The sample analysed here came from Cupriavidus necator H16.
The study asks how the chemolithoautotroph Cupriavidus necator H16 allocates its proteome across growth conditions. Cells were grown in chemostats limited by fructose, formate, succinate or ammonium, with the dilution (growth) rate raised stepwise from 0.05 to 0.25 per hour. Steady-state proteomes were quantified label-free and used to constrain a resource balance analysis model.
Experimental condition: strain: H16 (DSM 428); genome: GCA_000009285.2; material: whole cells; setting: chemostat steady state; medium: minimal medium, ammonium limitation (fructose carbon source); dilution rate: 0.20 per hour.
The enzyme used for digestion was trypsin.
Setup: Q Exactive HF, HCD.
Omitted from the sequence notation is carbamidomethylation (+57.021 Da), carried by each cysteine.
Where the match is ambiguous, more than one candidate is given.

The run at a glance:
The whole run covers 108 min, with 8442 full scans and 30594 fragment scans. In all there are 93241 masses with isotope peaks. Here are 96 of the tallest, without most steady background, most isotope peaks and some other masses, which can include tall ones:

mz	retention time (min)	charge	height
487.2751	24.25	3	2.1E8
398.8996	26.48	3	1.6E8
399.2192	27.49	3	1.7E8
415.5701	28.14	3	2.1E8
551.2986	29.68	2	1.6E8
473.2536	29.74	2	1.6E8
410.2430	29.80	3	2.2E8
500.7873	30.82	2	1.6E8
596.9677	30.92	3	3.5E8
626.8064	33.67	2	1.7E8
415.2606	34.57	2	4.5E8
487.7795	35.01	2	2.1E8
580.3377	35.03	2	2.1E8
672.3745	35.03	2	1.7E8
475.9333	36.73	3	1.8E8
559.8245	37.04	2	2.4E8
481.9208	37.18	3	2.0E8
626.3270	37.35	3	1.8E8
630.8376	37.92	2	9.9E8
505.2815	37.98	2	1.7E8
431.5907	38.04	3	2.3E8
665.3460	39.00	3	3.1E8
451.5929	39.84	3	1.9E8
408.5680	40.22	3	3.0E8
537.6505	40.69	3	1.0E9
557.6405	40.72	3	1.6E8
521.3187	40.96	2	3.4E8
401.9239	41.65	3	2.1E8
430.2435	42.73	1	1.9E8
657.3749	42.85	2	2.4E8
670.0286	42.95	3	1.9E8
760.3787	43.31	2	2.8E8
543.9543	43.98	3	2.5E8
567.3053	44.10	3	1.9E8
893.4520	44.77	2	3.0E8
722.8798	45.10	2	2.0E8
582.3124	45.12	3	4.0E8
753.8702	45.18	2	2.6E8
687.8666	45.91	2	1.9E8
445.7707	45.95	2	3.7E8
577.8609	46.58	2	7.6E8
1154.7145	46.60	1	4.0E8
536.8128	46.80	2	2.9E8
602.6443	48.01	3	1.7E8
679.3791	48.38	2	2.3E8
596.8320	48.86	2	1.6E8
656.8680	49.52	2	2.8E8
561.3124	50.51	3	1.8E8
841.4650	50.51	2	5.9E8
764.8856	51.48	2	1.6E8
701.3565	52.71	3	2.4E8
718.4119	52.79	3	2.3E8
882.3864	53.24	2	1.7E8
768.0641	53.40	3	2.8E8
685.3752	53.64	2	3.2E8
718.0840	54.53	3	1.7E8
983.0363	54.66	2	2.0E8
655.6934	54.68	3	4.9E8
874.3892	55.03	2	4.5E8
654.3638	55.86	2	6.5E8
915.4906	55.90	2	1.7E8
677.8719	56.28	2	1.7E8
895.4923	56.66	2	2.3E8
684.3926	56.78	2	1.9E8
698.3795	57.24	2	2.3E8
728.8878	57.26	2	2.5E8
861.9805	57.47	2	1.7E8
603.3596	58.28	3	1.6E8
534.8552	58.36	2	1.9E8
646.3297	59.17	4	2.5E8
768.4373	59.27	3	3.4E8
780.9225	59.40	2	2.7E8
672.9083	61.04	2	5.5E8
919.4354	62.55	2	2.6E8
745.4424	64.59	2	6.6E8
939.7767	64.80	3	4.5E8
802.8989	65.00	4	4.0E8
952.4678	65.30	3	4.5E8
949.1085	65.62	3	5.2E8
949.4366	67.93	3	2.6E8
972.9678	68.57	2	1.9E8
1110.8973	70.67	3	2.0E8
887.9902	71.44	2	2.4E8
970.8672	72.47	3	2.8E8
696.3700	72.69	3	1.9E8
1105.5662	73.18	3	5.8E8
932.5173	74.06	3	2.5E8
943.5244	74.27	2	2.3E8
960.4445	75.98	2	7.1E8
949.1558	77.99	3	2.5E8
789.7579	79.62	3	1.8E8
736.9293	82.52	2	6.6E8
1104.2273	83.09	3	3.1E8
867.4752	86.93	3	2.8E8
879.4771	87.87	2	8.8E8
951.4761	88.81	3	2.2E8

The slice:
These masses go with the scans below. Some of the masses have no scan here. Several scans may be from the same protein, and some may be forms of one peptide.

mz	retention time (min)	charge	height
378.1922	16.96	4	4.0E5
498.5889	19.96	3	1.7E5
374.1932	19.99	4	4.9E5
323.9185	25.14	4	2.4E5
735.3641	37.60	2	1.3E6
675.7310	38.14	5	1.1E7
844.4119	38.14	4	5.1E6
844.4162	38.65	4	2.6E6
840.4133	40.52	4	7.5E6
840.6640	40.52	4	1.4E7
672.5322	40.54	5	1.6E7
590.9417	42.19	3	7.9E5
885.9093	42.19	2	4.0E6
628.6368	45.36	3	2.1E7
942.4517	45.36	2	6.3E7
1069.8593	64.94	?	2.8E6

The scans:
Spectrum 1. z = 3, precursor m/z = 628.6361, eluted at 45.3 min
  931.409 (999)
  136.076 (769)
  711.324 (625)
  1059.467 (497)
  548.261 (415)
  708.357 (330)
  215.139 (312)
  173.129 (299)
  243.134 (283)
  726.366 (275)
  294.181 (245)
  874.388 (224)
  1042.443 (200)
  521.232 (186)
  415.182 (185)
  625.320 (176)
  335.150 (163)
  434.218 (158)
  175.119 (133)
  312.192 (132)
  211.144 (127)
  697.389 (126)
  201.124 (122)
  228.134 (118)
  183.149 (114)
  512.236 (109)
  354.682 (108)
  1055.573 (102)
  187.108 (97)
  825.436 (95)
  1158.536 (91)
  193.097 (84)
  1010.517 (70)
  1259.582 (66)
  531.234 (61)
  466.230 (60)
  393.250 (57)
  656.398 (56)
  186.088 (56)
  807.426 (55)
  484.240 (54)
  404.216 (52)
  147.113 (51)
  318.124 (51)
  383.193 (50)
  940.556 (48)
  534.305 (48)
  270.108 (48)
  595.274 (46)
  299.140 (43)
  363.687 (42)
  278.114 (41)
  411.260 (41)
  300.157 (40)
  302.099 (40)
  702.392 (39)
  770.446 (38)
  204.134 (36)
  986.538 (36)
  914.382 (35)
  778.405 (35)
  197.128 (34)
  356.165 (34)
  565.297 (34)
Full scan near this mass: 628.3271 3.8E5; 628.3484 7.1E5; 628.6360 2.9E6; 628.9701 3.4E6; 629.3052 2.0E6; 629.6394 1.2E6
Peptide matches:
- LEGDPLTVQGYYNVCR [0.99]
Protein: Ribulose bisphosphate carboxylase large chain, chromosomal (cbbL1, Q0K1E0) (or a close relative)
Matched peaks: imm. Y (136.076), internal-TV-CO (173.129), y1 (175.119), internal-PL-CO (183.149), internal-QG (186.088), internal-TV (201.124), internal-PL (211.144), a2 (215.139), internal-VQ (228.134), b2 (243.134), internal-GDP (270.108), internal-YN (278.114), internal-PLT-H2O (294.181), b3 (300.157), internal-EGD (302.099), internal-PLT (312.192), y2-NH3 (318.124), y2 (335.150), y5++ (356.165), internal-GDPL (383.193), internal-PLTV (411.260), b4 (415.182), y3 (434.218), a5 (484.240), b5 (512.236), y4-NH3 (531.234), y4 (548.261), b6 (625.320), b7-H2O (708.357), y5 (711.324), b7 (726.366), b8-H2O (807.426), b8 (825.436), y6 (874.388), y7-NH3 (914.382), y7 (931.409), b10 (1010.517), y8-NH3 (1042.443), y8 (1059.467), y9 (1158.536), y10 (1259.582)

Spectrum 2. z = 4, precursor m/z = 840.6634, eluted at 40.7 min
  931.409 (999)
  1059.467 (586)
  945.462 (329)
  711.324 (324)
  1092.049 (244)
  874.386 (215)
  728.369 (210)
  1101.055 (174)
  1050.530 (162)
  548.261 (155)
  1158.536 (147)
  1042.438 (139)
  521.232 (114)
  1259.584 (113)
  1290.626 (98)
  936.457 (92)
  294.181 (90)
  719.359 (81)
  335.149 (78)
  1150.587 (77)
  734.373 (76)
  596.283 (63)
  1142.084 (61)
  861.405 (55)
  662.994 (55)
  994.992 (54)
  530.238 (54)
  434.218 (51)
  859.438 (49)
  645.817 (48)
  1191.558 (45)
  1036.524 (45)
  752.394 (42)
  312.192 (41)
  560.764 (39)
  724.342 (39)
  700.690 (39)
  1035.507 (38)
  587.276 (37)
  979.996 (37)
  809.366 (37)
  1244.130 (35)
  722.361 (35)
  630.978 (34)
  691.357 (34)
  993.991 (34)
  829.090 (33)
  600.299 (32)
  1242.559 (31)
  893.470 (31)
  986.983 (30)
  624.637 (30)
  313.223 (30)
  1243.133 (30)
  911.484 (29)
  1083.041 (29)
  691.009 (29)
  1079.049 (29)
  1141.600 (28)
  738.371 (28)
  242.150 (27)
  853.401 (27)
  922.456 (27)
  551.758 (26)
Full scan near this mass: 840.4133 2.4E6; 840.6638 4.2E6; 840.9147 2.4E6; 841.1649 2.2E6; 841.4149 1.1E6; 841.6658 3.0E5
Peptide matches:
- LAGVDHMHTGTAVGKLEGDPLTVQGYYNVCR selected as M+1 [0.99]
Protein: Ribulose bisphosphate carboxylase large chain, chromosomal (cbbL1, Q0K1E0) (or a close relative)
Matched peaks: b3 (242.150), internal-PLT-H2O (294.181), internal-PLT (312.192), y2 (335.149), y3 (434.218), y8++ (530.238), y4 (548.261), b11-H2O++ (551.758), b11++ (560.764), b12-H2O++ (587.276), b12++ (596.283), b13++ (645.817), b20+++ (662.994), b21+++ (700.690), y5 (711.324), b7 (724.342), b22+++ (734.373), b15++ (738.371), b25+++ (829.090), b17++ (859.438), b8 (861.405), y6 (874.386), y7 (931.409), b19-H2O++ (936.457), b19++ (945.462), b20++ (993.991), y8-NH3 (1042.438), b21++ (1050.530), y8 (1059.467), b22-H2O++ (1092.049), b22++ (1101.055), b23-NH3++ (1142.084), b23++ (1150.587), y9 (1158.536), b12 (1191.558), y10-NH3 (1242.559), b25++ (1243.133), y10 (1259.584), b13 (1290.626)

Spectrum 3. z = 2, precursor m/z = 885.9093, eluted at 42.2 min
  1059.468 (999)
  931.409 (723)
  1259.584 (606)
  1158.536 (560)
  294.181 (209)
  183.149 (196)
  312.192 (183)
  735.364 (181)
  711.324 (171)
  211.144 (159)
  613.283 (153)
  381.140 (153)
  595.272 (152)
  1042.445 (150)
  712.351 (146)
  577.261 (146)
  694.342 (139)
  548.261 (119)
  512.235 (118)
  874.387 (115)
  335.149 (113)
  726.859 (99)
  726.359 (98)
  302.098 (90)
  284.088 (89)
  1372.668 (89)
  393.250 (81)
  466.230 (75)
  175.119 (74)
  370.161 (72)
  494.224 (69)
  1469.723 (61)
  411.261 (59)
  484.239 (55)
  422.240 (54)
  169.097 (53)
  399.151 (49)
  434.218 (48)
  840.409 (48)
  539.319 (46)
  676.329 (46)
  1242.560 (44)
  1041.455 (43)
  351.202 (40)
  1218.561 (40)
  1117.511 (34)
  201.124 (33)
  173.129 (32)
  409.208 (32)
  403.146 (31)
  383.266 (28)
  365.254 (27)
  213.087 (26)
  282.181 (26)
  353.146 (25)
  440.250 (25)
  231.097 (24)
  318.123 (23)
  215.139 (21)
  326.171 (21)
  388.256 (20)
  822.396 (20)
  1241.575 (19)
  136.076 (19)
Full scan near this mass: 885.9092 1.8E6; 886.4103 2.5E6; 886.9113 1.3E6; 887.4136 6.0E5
Compared with scan 1, the neutral mass is about 113.08 Da lighter. Shared peaks include that scan's y3, y4, y5, y6, y7, y8, y9 and y10. Shifted by that mass: scan 1's b4 to 302.098 (b3 here), b5 to 399.151 (b4 here), b6 to 512.235 (b5 here), b7 to 613.283 (b6 here), b8 to 712.351 (b7 here).
Peptide matches:
- EGDPLTVQGYYNVCR [0.99]
Protein: Ribulose bisphosphate carboxylase large chain, chromosomal (cbbL1, Q0K1E0) (or a close relative)
Matched peaks: imm. Y (136.076), internal-TV-CO (173.129), y1 (175.119), internal-PL-CO (183.149), internal-TV (201.124), internal-PL (211.144), internal-DP (213.087), internal-LT (215.139), b3-H2O (284.088), internal-PLT-H2O (294.181), b3 (302.098), internal-PLT (312.192), y2-NH3 (318.123), internal-DPL (326.171), y2 (335.149), b4-H2O (381.140), b4 (399.151), internal-PLTV (411.261), y3 (434.218), a5 (484.239), b5-H2O (494.224), b5 (512.235), internal-PLTVQ (539.319), y4 (548.261), b6-H2O (595.272), b6 (613.283), b7-H2O (694.342), y5 (711.324), b7 (712.351), y12-H2O++ (726.359), y12-H2O++ M+1 (726.859), y12++ (735.364), b8-H2O (822.396), b8 (840.409), y6 (874.387), y7 (931.409), y8-NH3 (1042.445), y8 (1059.468), y9 (1158.536), y10-H2O (1241.575), y10-NH3 (1242.560), y10 (1259.584), y11 (1372.668), y12 (1469.723)

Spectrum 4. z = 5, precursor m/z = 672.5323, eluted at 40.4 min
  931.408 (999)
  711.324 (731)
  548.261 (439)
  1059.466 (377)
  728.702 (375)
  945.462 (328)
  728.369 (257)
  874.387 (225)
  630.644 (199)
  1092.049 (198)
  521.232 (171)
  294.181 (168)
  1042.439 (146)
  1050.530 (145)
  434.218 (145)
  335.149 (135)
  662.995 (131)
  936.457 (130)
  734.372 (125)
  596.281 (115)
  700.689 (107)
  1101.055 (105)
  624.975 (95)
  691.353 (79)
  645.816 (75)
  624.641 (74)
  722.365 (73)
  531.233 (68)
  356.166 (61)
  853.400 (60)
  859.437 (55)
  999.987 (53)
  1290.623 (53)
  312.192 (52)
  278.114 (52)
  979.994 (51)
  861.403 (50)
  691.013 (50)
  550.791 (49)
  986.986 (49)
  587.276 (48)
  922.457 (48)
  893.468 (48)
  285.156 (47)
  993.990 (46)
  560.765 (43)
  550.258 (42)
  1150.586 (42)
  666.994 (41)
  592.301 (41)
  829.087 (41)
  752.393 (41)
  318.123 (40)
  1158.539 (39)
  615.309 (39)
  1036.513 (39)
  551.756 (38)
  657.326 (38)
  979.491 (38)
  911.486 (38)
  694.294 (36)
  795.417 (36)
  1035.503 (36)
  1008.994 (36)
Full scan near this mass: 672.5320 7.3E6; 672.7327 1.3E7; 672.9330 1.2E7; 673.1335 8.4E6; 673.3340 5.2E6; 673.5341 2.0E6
Compared with scan 1, the neutral mass is about 1474.74 Da heavier. The peaks in common include that scan's y3, y4, y5, y5++, y6, y7, y8 and y9.
Peptide matches:
- LAGVDHMHTGTAVGKLEGDPLTVQGYYNVCR [0.99]
Protein: Ribulose bisphosphate carboxylase large chain, chromosomal (cbbL1, Q0K1E0) (or a close relative)
Matched peaks: internal-YN (278.114), internal-VQG (285.156), internal-PLT-H2O (294.181), internal-PLT (312.192), y2-NH3 (318.123), y2 (335.149), y5++ (356.166), y3 (434.218), y4-NH3 (531.233), y4 (548.261), b11-H2O++ (551.756), b11++ (560.765), b12-H2O++ (587.276), b18+++ (592.301), b12++ (596.281), b19+++ (630.644), b13++ (645.816), b20+++ (662.995), y5-NH3 (694.294), b21+++ (700.689), y5 (711.324), b22+++ (734.372), b25+++ (829.087), b17++ (859.437), b8 (861.403), y6 (874.387), y7 (931.408), b19-H2O++ (936.457), b19++ (945.462), b20++ (993.990), y8-NH3 (1042.439), b21++ (1050.530), y8 (1059.466), b22-H2O++ (1092.049), b22++ (1101.055), b23++ (1150.586), y9 (1158.539), b13 (1290.623)

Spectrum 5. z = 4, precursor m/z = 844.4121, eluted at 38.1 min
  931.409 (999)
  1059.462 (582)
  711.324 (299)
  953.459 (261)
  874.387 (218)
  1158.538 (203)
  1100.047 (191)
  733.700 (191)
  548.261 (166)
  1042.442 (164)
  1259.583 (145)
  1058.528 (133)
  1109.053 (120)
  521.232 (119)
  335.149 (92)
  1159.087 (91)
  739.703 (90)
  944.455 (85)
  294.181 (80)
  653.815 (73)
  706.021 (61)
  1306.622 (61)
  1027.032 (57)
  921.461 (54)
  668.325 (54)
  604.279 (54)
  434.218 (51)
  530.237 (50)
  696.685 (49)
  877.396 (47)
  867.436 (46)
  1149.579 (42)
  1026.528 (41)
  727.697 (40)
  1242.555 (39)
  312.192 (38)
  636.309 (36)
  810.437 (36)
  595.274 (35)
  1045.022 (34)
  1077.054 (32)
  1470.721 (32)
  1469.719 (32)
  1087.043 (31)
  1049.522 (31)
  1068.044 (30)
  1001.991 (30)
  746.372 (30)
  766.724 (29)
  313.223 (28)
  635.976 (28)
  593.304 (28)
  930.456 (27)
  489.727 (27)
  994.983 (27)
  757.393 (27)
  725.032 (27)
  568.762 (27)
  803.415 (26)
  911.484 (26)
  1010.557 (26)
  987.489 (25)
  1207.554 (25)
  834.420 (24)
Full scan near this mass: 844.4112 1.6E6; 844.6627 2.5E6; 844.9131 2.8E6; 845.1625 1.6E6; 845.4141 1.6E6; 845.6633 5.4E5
Compared with scan 4, the neutral mass is about 15.99 Da heavier. Recurring here: that scan's y2, y3, y4, y5, y6, y7, y8 and y9. Moved by the same mass, divided by the ion's charge: that scan's b8 to 877.396, b11++ to 568.762, b12++ to 604.279, b13 to 1306.622, b13++ to 653.815.
Peptide matches:
- LAGVDHM[Oxidation]HTGTAVGKLEGDPLTVQGYYNVCR [0.99]
Protein: Ribulose bisphosphate carboxylase large chain, chromosomal (cbbL1, Q0K1E0) (or a close relative)
Matched peaks: internal-PLT-H2O (294.181), internal-PLT (312.192), y2 (335.149), y3 (434.218), b9++ (489.727), y8++ (530.237), y4 (548.261), b11++ (568.762), b6 (593.304), b12-H2O++ (595.274), b12++ (604.279), b19+++ (635.976), b19+++ M+1 (636.309), b13++ (653.815), b20+++ (668.325), b21+++ (706.021), y5 (711.324), b22+++ (739.703), b15++ (746.372), b25+++ (834.420), b17++ (867.436), y6 (874.387), b8 (877.396), y7 (931.409), b19-H2O++ (944.455), b19++ (953.459), b20++ (1001.991), y8-NH3 (1042.442), b21-H2O++ (1049.522), b21++ (1058.528), y8 (1059.462), b22-H2O++ (1100.047), b22++ (1109.053), b23-H2O++ (1149.579), y9 (1158.538), b12 (1207.554), y10-NH3 (1242.555), y10 (1259.583), b13 (1306.622), y12 (1469.719), y12 M+1 (1470.721)

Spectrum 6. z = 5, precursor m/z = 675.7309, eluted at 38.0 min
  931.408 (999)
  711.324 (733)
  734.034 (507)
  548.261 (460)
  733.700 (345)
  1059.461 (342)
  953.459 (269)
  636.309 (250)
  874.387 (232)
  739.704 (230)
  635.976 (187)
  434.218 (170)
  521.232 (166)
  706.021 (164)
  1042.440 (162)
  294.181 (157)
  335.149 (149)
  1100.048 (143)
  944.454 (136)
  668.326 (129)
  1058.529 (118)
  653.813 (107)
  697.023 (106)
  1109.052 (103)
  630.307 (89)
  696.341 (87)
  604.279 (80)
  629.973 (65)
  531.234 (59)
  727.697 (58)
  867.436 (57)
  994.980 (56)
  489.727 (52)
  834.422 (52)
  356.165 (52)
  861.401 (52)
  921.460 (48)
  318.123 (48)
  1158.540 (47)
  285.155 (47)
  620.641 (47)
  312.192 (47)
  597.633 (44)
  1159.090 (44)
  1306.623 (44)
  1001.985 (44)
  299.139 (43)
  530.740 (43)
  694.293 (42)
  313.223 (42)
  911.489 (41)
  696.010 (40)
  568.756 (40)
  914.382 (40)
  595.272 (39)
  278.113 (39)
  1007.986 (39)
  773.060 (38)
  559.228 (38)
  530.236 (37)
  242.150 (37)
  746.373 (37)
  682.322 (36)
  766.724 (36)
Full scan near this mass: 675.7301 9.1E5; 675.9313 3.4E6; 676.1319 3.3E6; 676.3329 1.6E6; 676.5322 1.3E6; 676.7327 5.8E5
The same neutral mass as scan 5, at another charge and at about the same time. Recurring here: scan 5's y3, y4, y5, y6, y7, y8, y8++ and y9.
Peptide matches:
- LAGVDHM[Oxidation]HTGTAVGKLEGDPLTVQGYYNVCR [0.99]
Protein: Ribulose bisphosphate carboxylase large chain, chromosomal (cbbL1, Q0K1E0) (or a close relative)
Matched peaks: b3 (242.150), internal-YN (278.113), internal-VQG (285.155), internal-PLT-H2O (294.181), internal-PLT (312.192), y2-NH3 (318.123), y2 (335.149), y5++ (356.165), y3 (434.218), b9++ (489.727), y8++ (530.236), y8++ M+1 (530.740), y4-NH3 (531.234), y4 (548.261), b11++ (568.756), b12-H2O++ (595.272), b18+++ (597.633), b12++ (604.279), b19+++ (635.976), b19+++ M+1 (636.309), b13++ (653.813), b20+++ (668.326), b14++ (682.322), y5-NH3 (694.293), b21+++ (706.021), y5 (711.324), b22+++ (739.704), b15++ (746.373), b25+++ (834.422), b17++ (867.436), y6 (874.387), y7-NH3 (914.382), y7 (931.408), b19-H2O++ (944.454), b19++ (953.459), b20++ (1001.985), y8-NH3 (1042.440), b21++ (1058.529), y8 (1059.461), b22-H2O++ (1100.048), b22++ (1109.052), y9 (1158.540), b13 (1306.623)

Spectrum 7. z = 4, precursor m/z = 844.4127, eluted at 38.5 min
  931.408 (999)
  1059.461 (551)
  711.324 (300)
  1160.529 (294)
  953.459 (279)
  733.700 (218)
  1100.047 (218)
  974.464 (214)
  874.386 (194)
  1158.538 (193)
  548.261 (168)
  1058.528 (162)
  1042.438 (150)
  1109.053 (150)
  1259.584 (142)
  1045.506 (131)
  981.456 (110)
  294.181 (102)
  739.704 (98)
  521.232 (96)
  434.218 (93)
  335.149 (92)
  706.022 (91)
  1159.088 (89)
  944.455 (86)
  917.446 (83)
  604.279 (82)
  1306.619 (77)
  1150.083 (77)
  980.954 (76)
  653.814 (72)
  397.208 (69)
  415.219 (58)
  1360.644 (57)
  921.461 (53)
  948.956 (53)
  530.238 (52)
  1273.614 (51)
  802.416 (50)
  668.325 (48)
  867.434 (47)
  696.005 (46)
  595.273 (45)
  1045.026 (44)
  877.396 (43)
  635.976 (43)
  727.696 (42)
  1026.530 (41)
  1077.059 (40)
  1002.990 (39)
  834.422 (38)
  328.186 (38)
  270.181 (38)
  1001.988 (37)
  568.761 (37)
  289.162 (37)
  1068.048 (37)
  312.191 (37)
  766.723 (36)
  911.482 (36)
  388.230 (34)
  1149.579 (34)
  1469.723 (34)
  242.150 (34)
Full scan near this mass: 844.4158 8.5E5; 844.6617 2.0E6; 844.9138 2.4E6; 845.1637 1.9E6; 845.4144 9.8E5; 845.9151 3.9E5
The same precursor as scan 5 and at about the same time. Recurring here: scan 5's y5, y6, y7, y8, y8++, y9, y10 and y12.
Peptide matches:
- LAGVDHM[Oxidation]HTGTAVGKLEGDPLTVQGYYNVCR [0.99]
Protein: Ribulose bisphosphate carboxylase large chain, chromosomal (cbbL1, Q0K1E0) (or a close relative)
Matched peaks: b3 (242.150), internal-PLT-H2O (294.181), internal-PLT (312.191), y2 (335.149), y3 (434.218), y8++ (530.238), y4 (548.261), b11++ (568.761), b12-H2O++ (595.273), b12++ (604.279), b19+++ (635.976), b13++ (653.814), b20+++ (668.325), b21+++ (706.022), y5 (711.324), b22+++ (739.704), b25+++ (834.422), b17++ (867.434), y6 (874.386), b8 (877.396), y7 (931.408), b19-H2O++ (944.455), b19++ (953.459), b20++ (1001.988), y8-NH3 (1042.438), b21++ (1058.528), y8 (1059.461), b22-H2O++ (1100.047), b22++ (1109.053), b23-H2O++ (1149.579), b23-NH3++ (1150.083), y9 (1158.538), y10 (1259.584), b13 (1306.619), y12 (1469.723)

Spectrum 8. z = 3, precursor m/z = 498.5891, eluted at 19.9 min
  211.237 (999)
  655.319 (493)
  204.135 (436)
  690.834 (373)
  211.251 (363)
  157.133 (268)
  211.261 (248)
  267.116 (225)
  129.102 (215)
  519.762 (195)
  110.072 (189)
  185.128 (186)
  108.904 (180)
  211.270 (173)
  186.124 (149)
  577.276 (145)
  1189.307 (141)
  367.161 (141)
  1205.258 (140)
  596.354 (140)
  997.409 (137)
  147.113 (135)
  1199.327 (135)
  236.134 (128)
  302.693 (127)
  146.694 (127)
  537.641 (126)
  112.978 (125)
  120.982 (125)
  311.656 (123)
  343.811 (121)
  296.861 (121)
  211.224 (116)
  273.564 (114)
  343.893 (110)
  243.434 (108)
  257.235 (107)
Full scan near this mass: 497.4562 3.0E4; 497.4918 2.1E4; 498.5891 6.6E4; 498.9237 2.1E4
Peptide matches:
- LAGVDHMHTGTAVGK [0.90]
Protein: Ribulose bisphosphate carboxylase large chain, chromosomal (cbbL1, Q0K1E0) (or a close relative)
Matched peaks: imm. H (110.072), y1-H2O (129.102), y1 (147.113), a2 (157.133), b2 (185.128), y2-H2O (186.124), y2 (204.135), y10++ (519.762), y11++ (577.276), y13++ (655.319), y14++ (690.834)

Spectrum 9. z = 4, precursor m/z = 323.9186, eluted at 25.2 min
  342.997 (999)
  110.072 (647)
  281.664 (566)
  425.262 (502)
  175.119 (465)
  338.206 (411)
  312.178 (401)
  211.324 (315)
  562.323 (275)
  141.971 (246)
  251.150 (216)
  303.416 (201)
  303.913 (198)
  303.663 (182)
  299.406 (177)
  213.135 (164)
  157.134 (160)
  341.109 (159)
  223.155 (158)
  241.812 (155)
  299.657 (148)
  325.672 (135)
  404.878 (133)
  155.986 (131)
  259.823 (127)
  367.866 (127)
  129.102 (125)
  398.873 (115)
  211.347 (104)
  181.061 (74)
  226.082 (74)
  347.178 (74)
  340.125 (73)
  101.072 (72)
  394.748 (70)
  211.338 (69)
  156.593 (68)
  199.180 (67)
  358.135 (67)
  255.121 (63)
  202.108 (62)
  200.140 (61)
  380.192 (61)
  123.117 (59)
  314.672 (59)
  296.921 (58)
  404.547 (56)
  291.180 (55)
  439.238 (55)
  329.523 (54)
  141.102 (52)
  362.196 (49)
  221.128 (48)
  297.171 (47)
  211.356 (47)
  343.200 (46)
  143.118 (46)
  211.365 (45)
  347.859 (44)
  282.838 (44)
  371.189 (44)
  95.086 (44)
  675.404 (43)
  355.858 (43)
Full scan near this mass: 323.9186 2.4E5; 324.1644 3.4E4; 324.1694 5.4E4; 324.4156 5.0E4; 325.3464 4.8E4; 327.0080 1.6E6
Peptide matches:
- QNDM[Oxidation]ILHLHR [0.99]
Protein: Ribulose bisphosphate carboxylase large chain, chromosomal (cbbL1, Q0K1E0) (or a close relative)
Matched peaks: a1 (101.072), imm. H (110.072), y2++ (156.593), y1 (175.119), y3++ (213.135), internal-LH-CO (223.155), b2-NH3 (226.082), internal-LH (251.150), y4++ (281.664), y2 (312.178), y5++ (338.206), b3-H2O (340.125), b3-NH3 (341.109), b3 (358.135), y6++ (394.748), y3 (425.262), y4 (562.323), y5 (675.404)

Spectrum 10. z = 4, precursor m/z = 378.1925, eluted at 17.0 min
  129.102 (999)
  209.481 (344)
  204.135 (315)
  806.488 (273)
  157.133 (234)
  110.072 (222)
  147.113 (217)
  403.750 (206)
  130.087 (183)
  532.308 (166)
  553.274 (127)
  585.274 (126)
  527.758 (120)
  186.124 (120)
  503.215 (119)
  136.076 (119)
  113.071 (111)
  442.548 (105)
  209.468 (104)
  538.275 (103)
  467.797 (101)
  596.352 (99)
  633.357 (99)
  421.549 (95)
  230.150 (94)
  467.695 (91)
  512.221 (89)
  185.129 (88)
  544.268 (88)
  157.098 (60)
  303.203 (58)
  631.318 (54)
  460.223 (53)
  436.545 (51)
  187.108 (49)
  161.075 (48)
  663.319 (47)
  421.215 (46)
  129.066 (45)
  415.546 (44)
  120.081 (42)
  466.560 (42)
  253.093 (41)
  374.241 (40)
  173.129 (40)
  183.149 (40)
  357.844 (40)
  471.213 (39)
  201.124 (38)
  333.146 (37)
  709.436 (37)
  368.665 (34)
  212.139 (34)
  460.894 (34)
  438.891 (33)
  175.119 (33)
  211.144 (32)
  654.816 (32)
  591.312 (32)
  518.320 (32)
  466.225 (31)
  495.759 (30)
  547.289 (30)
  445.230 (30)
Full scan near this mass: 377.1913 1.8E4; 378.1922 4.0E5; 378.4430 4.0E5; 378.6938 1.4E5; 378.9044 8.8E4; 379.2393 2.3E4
Compared with scan 8, this peptide measures about 16.00 Da heavier. Recurring here: scan 8's b2, y1 and y2. Moved by the same mass, divided by the ion's charge: scan 8's y10++ to 527.758, y11++ to 585.274, y13++ to 663.319.
Peptide matches:
- LAGVDHM[Oxidation]HTGTAVGK [0.99]
Protein: Ribulose bisphosphate carboxylase large chain, chromosomal (cbbL1, Q0K1E0) (or a close relative)
Matched peaks: imm. H (110.072), y1-H2O (129.102), y1-NH3 (130.087), y1 (147.113), a2 (157.133), b2 (185.129), y2-H2O (186.124), y2-NH3 (187.108), y2 (204.135), y3 (303.203), y4 (374.241), y13+++ (442.548), y14+++ (466.225), y14+++ M+1 (466.560), y10-CH4SO++ (495.759), y10++ (527.758), y6 (532.308), y11-CH4SO++ (553.274), y11++ (585.274), y13-CH4SO++ (631.318), y7 (633.357), y13++ (663.319)

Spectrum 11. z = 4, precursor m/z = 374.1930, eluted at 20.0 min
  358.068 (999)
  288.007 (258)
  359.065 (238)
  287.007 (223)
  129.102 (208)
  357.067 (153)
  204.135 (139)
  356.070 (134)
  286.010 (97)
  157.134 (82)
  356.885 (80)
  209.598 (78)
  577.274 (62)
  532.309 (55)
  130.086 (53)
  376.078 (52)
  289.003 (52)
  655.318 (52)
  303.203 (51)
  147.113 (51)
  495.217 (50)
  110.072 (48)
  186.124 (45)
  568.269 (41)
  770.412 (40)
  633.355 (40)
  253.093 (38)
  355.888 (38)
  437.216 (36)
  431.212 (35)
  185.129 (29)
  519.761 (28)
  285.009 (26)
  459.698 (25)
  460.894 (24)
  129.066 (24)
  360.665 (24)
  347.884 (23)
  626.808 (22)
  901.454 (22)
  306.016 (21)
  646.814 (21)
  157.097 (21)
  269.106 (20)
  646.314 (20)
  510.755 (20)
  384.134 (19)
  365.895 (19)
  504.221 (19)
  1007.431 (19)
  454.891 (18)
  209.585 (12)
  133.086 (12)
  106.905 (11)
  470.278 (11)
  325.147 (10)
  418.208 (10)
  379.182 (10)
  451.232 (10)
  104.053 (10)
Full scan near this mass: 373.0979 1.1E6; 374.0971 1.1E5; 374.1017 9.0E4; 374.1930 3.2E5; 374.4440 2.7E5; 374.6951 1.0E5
The same neutral mass as scan 8, at another charge and at about the same time. Shared peaks include scan 8's b2, y1, y2, y10++, y11++ and y13++.
Peptide matches:
- LAGVDHMHTGTAVGK [0.99]
Protein: Ribulose bisphosphate carboxylase large chain, chromosomal (cbbL1, Q0K1E0) (or a close relative)
Matched peaks: imm. M (104.053), imm. H (110.072), y1-H2O (129.102), y1-NH3 (130.086), y1 (147.113), a2 (157.134), b2 (185.129), y2-H2O (186.124), y2 (204.135), y3 (303.203), internal-DHM (384.134), y12+++ (418.208), y13+++ (437.216), y9++ (451.232), y14+++ (460.894), y10-H2O++ (510.755), y10++ (519.761), y6 (532.309), y11-H2O++ (568.269), y11++ (577.274), y12++ (626.808), y7 (633.355), y13-H2O++ (646.314), y13-H2O++ M+1 (646.814), y13++ (655.318), y8 (770.412), y9 (901.454)

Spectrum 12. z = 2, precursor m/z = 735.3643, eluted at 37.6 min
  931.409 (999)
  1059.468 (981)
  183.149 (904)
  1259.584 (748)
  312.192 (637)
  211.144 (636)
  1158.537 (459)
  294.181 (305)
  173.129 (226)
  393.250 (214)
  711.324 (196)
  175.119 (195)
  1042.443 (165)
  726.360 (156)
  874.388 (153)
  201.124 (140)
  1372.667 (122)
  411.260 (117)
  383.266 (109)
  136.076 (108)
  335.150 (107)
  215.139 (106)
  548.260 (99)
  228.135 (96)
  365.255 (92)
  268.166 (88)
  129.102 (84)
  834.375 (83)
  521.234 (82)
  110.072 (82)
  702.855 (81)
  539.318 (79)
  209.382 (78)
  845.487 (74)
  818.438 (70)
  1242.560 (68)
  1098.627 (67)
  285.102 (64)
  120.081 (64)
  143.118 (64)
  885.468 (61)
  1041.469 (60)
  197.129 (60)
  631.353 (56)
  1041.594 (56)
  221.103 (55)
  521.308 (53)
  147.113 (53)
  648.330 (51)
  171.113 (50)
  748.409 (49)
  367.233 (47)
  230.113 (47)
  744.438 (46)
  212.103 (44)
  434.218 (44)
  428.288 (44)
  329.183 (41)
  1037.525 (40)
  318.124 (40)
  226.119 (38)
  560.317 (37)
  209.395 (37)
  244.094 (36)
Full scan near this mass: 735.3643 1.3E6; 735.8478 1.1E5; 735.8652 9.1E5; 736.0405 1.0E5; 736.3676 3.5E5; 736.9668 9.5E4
Against scan 3, this peptide measures about 301.09 Da lighter. The peaks in common include that scan's y4, y5, y6, y7, y8, y9, y10 and y11. Moved by the same mass: scan 3's b5 to 211.144 (b2 here), b6 to 312.192 (b3 here), b7 to 411.260 (b4 here), b8 to 539.318 (b5 here).
Peptide matches:
- PLTVQGYYNVCR [0.99]
Protein: Ribulose bisphosphate carboxylase large chain, chromosomal (cbbL1, Q0K1E0) (or a close relative)
Matched peaks: imm. Y (136.076), internal-TV-CO (173.129), y1 (175.119), a2 (183.149), internal-LT-H2O (197.129), internal-TV (201.124), b2 (211.144), internal-LT (215.139), internal-VQ (228.135), b3-H2O (294.181), b3 (312.192), y2-NH3 (318.124), internal-TVQ (329.183), y2 (335.150), a4 (383.266), b4-H2O (393.250), b4 (411.260), y3 (434.218), b5-H2O (521.308), b5 (539.318), y4 (548.260), y5 (711.324), precursor-H2O++ (726.360), y6 (874.388), y7 (931.409), y8-NH3 (1042.443), y8 (1059.468), y9 (1158.537), y10-NH3 (1242.560), y10 (1259.584), y11 (1372.667)

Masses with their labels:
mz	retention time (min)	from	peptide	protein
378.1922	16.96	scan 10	LAGVDHM[Oxidation]HTGTAVGK	cbbL1 (or a close relative)
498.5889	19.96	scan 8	LAGVDHMHTGTAVGK	cbbL1 (or a close relative)
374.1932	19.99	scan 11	LAGVDHMHTGTAVGK	cbbL1 (or a close relative)
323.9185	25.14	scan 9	QNDM[Oxidation]ILHLHR	cbbL1 (or a close relative)
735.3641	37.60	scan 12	PLTVQGYYNVCR	cbbL1 (or a close relative)
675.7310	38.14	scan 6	LAGVDHM[Oxidation]HTGTAVGKLEGDPLTVQGYYNVCR	cbbL1 (or a close relative)
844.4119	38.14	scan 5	LAGVDHM[Oxidation]HTGTAVGKLEGDPLTVQGYYNVCR	cbbL1 (or a close relative)
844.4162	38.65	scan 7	LAGVDHM[Oxidation]HTGTAVGKLEGDPLTVQGYYNVCR	cbbL1 (or a close relative)
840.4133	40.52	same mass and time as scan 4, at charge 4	LAGVDHMHTGTAVGKLEGDPLTVQGYYNVCR	cbbL1 (or a close relative)
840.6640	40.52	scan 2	LAGVDHMHTGTAVGKLEGDPLTVQGYYNVCR selected as M+1	cbbL1 (or a close relative)
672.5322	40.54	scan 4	LAGVDHMHTGTAVGKLEGDPLTVQGYYNVCR	cbbL1 (or a close relative)
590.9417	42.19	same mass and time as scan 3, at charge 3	EGDPLTVQGYYNVCR	cbbL1 (or a close relative)
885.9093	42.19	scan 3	EGDPLTVQGYYNVCR	cbbL1 (or a close relative)
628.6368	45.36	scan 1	LEGDPLTVQGYYNVCR	cbbL1 (or a close relative)
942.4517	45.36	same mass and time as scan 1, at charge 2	LEGDPLTVQGYYNVCR	cbbL1 (or a close relative)
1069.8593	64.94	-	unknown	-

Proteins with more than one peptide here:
- Scans 1, 2, 3, 4, 5, 6, 7, 8, 9, 10, 11 and 12: 6 peptides of Ribulose bisphosphate carboxylase large chain, chromosomal (cbbL1, Q0K1E0). These scans cover residues 288-297 and 322-352 of its 486 residues. Each could also come from a close relative.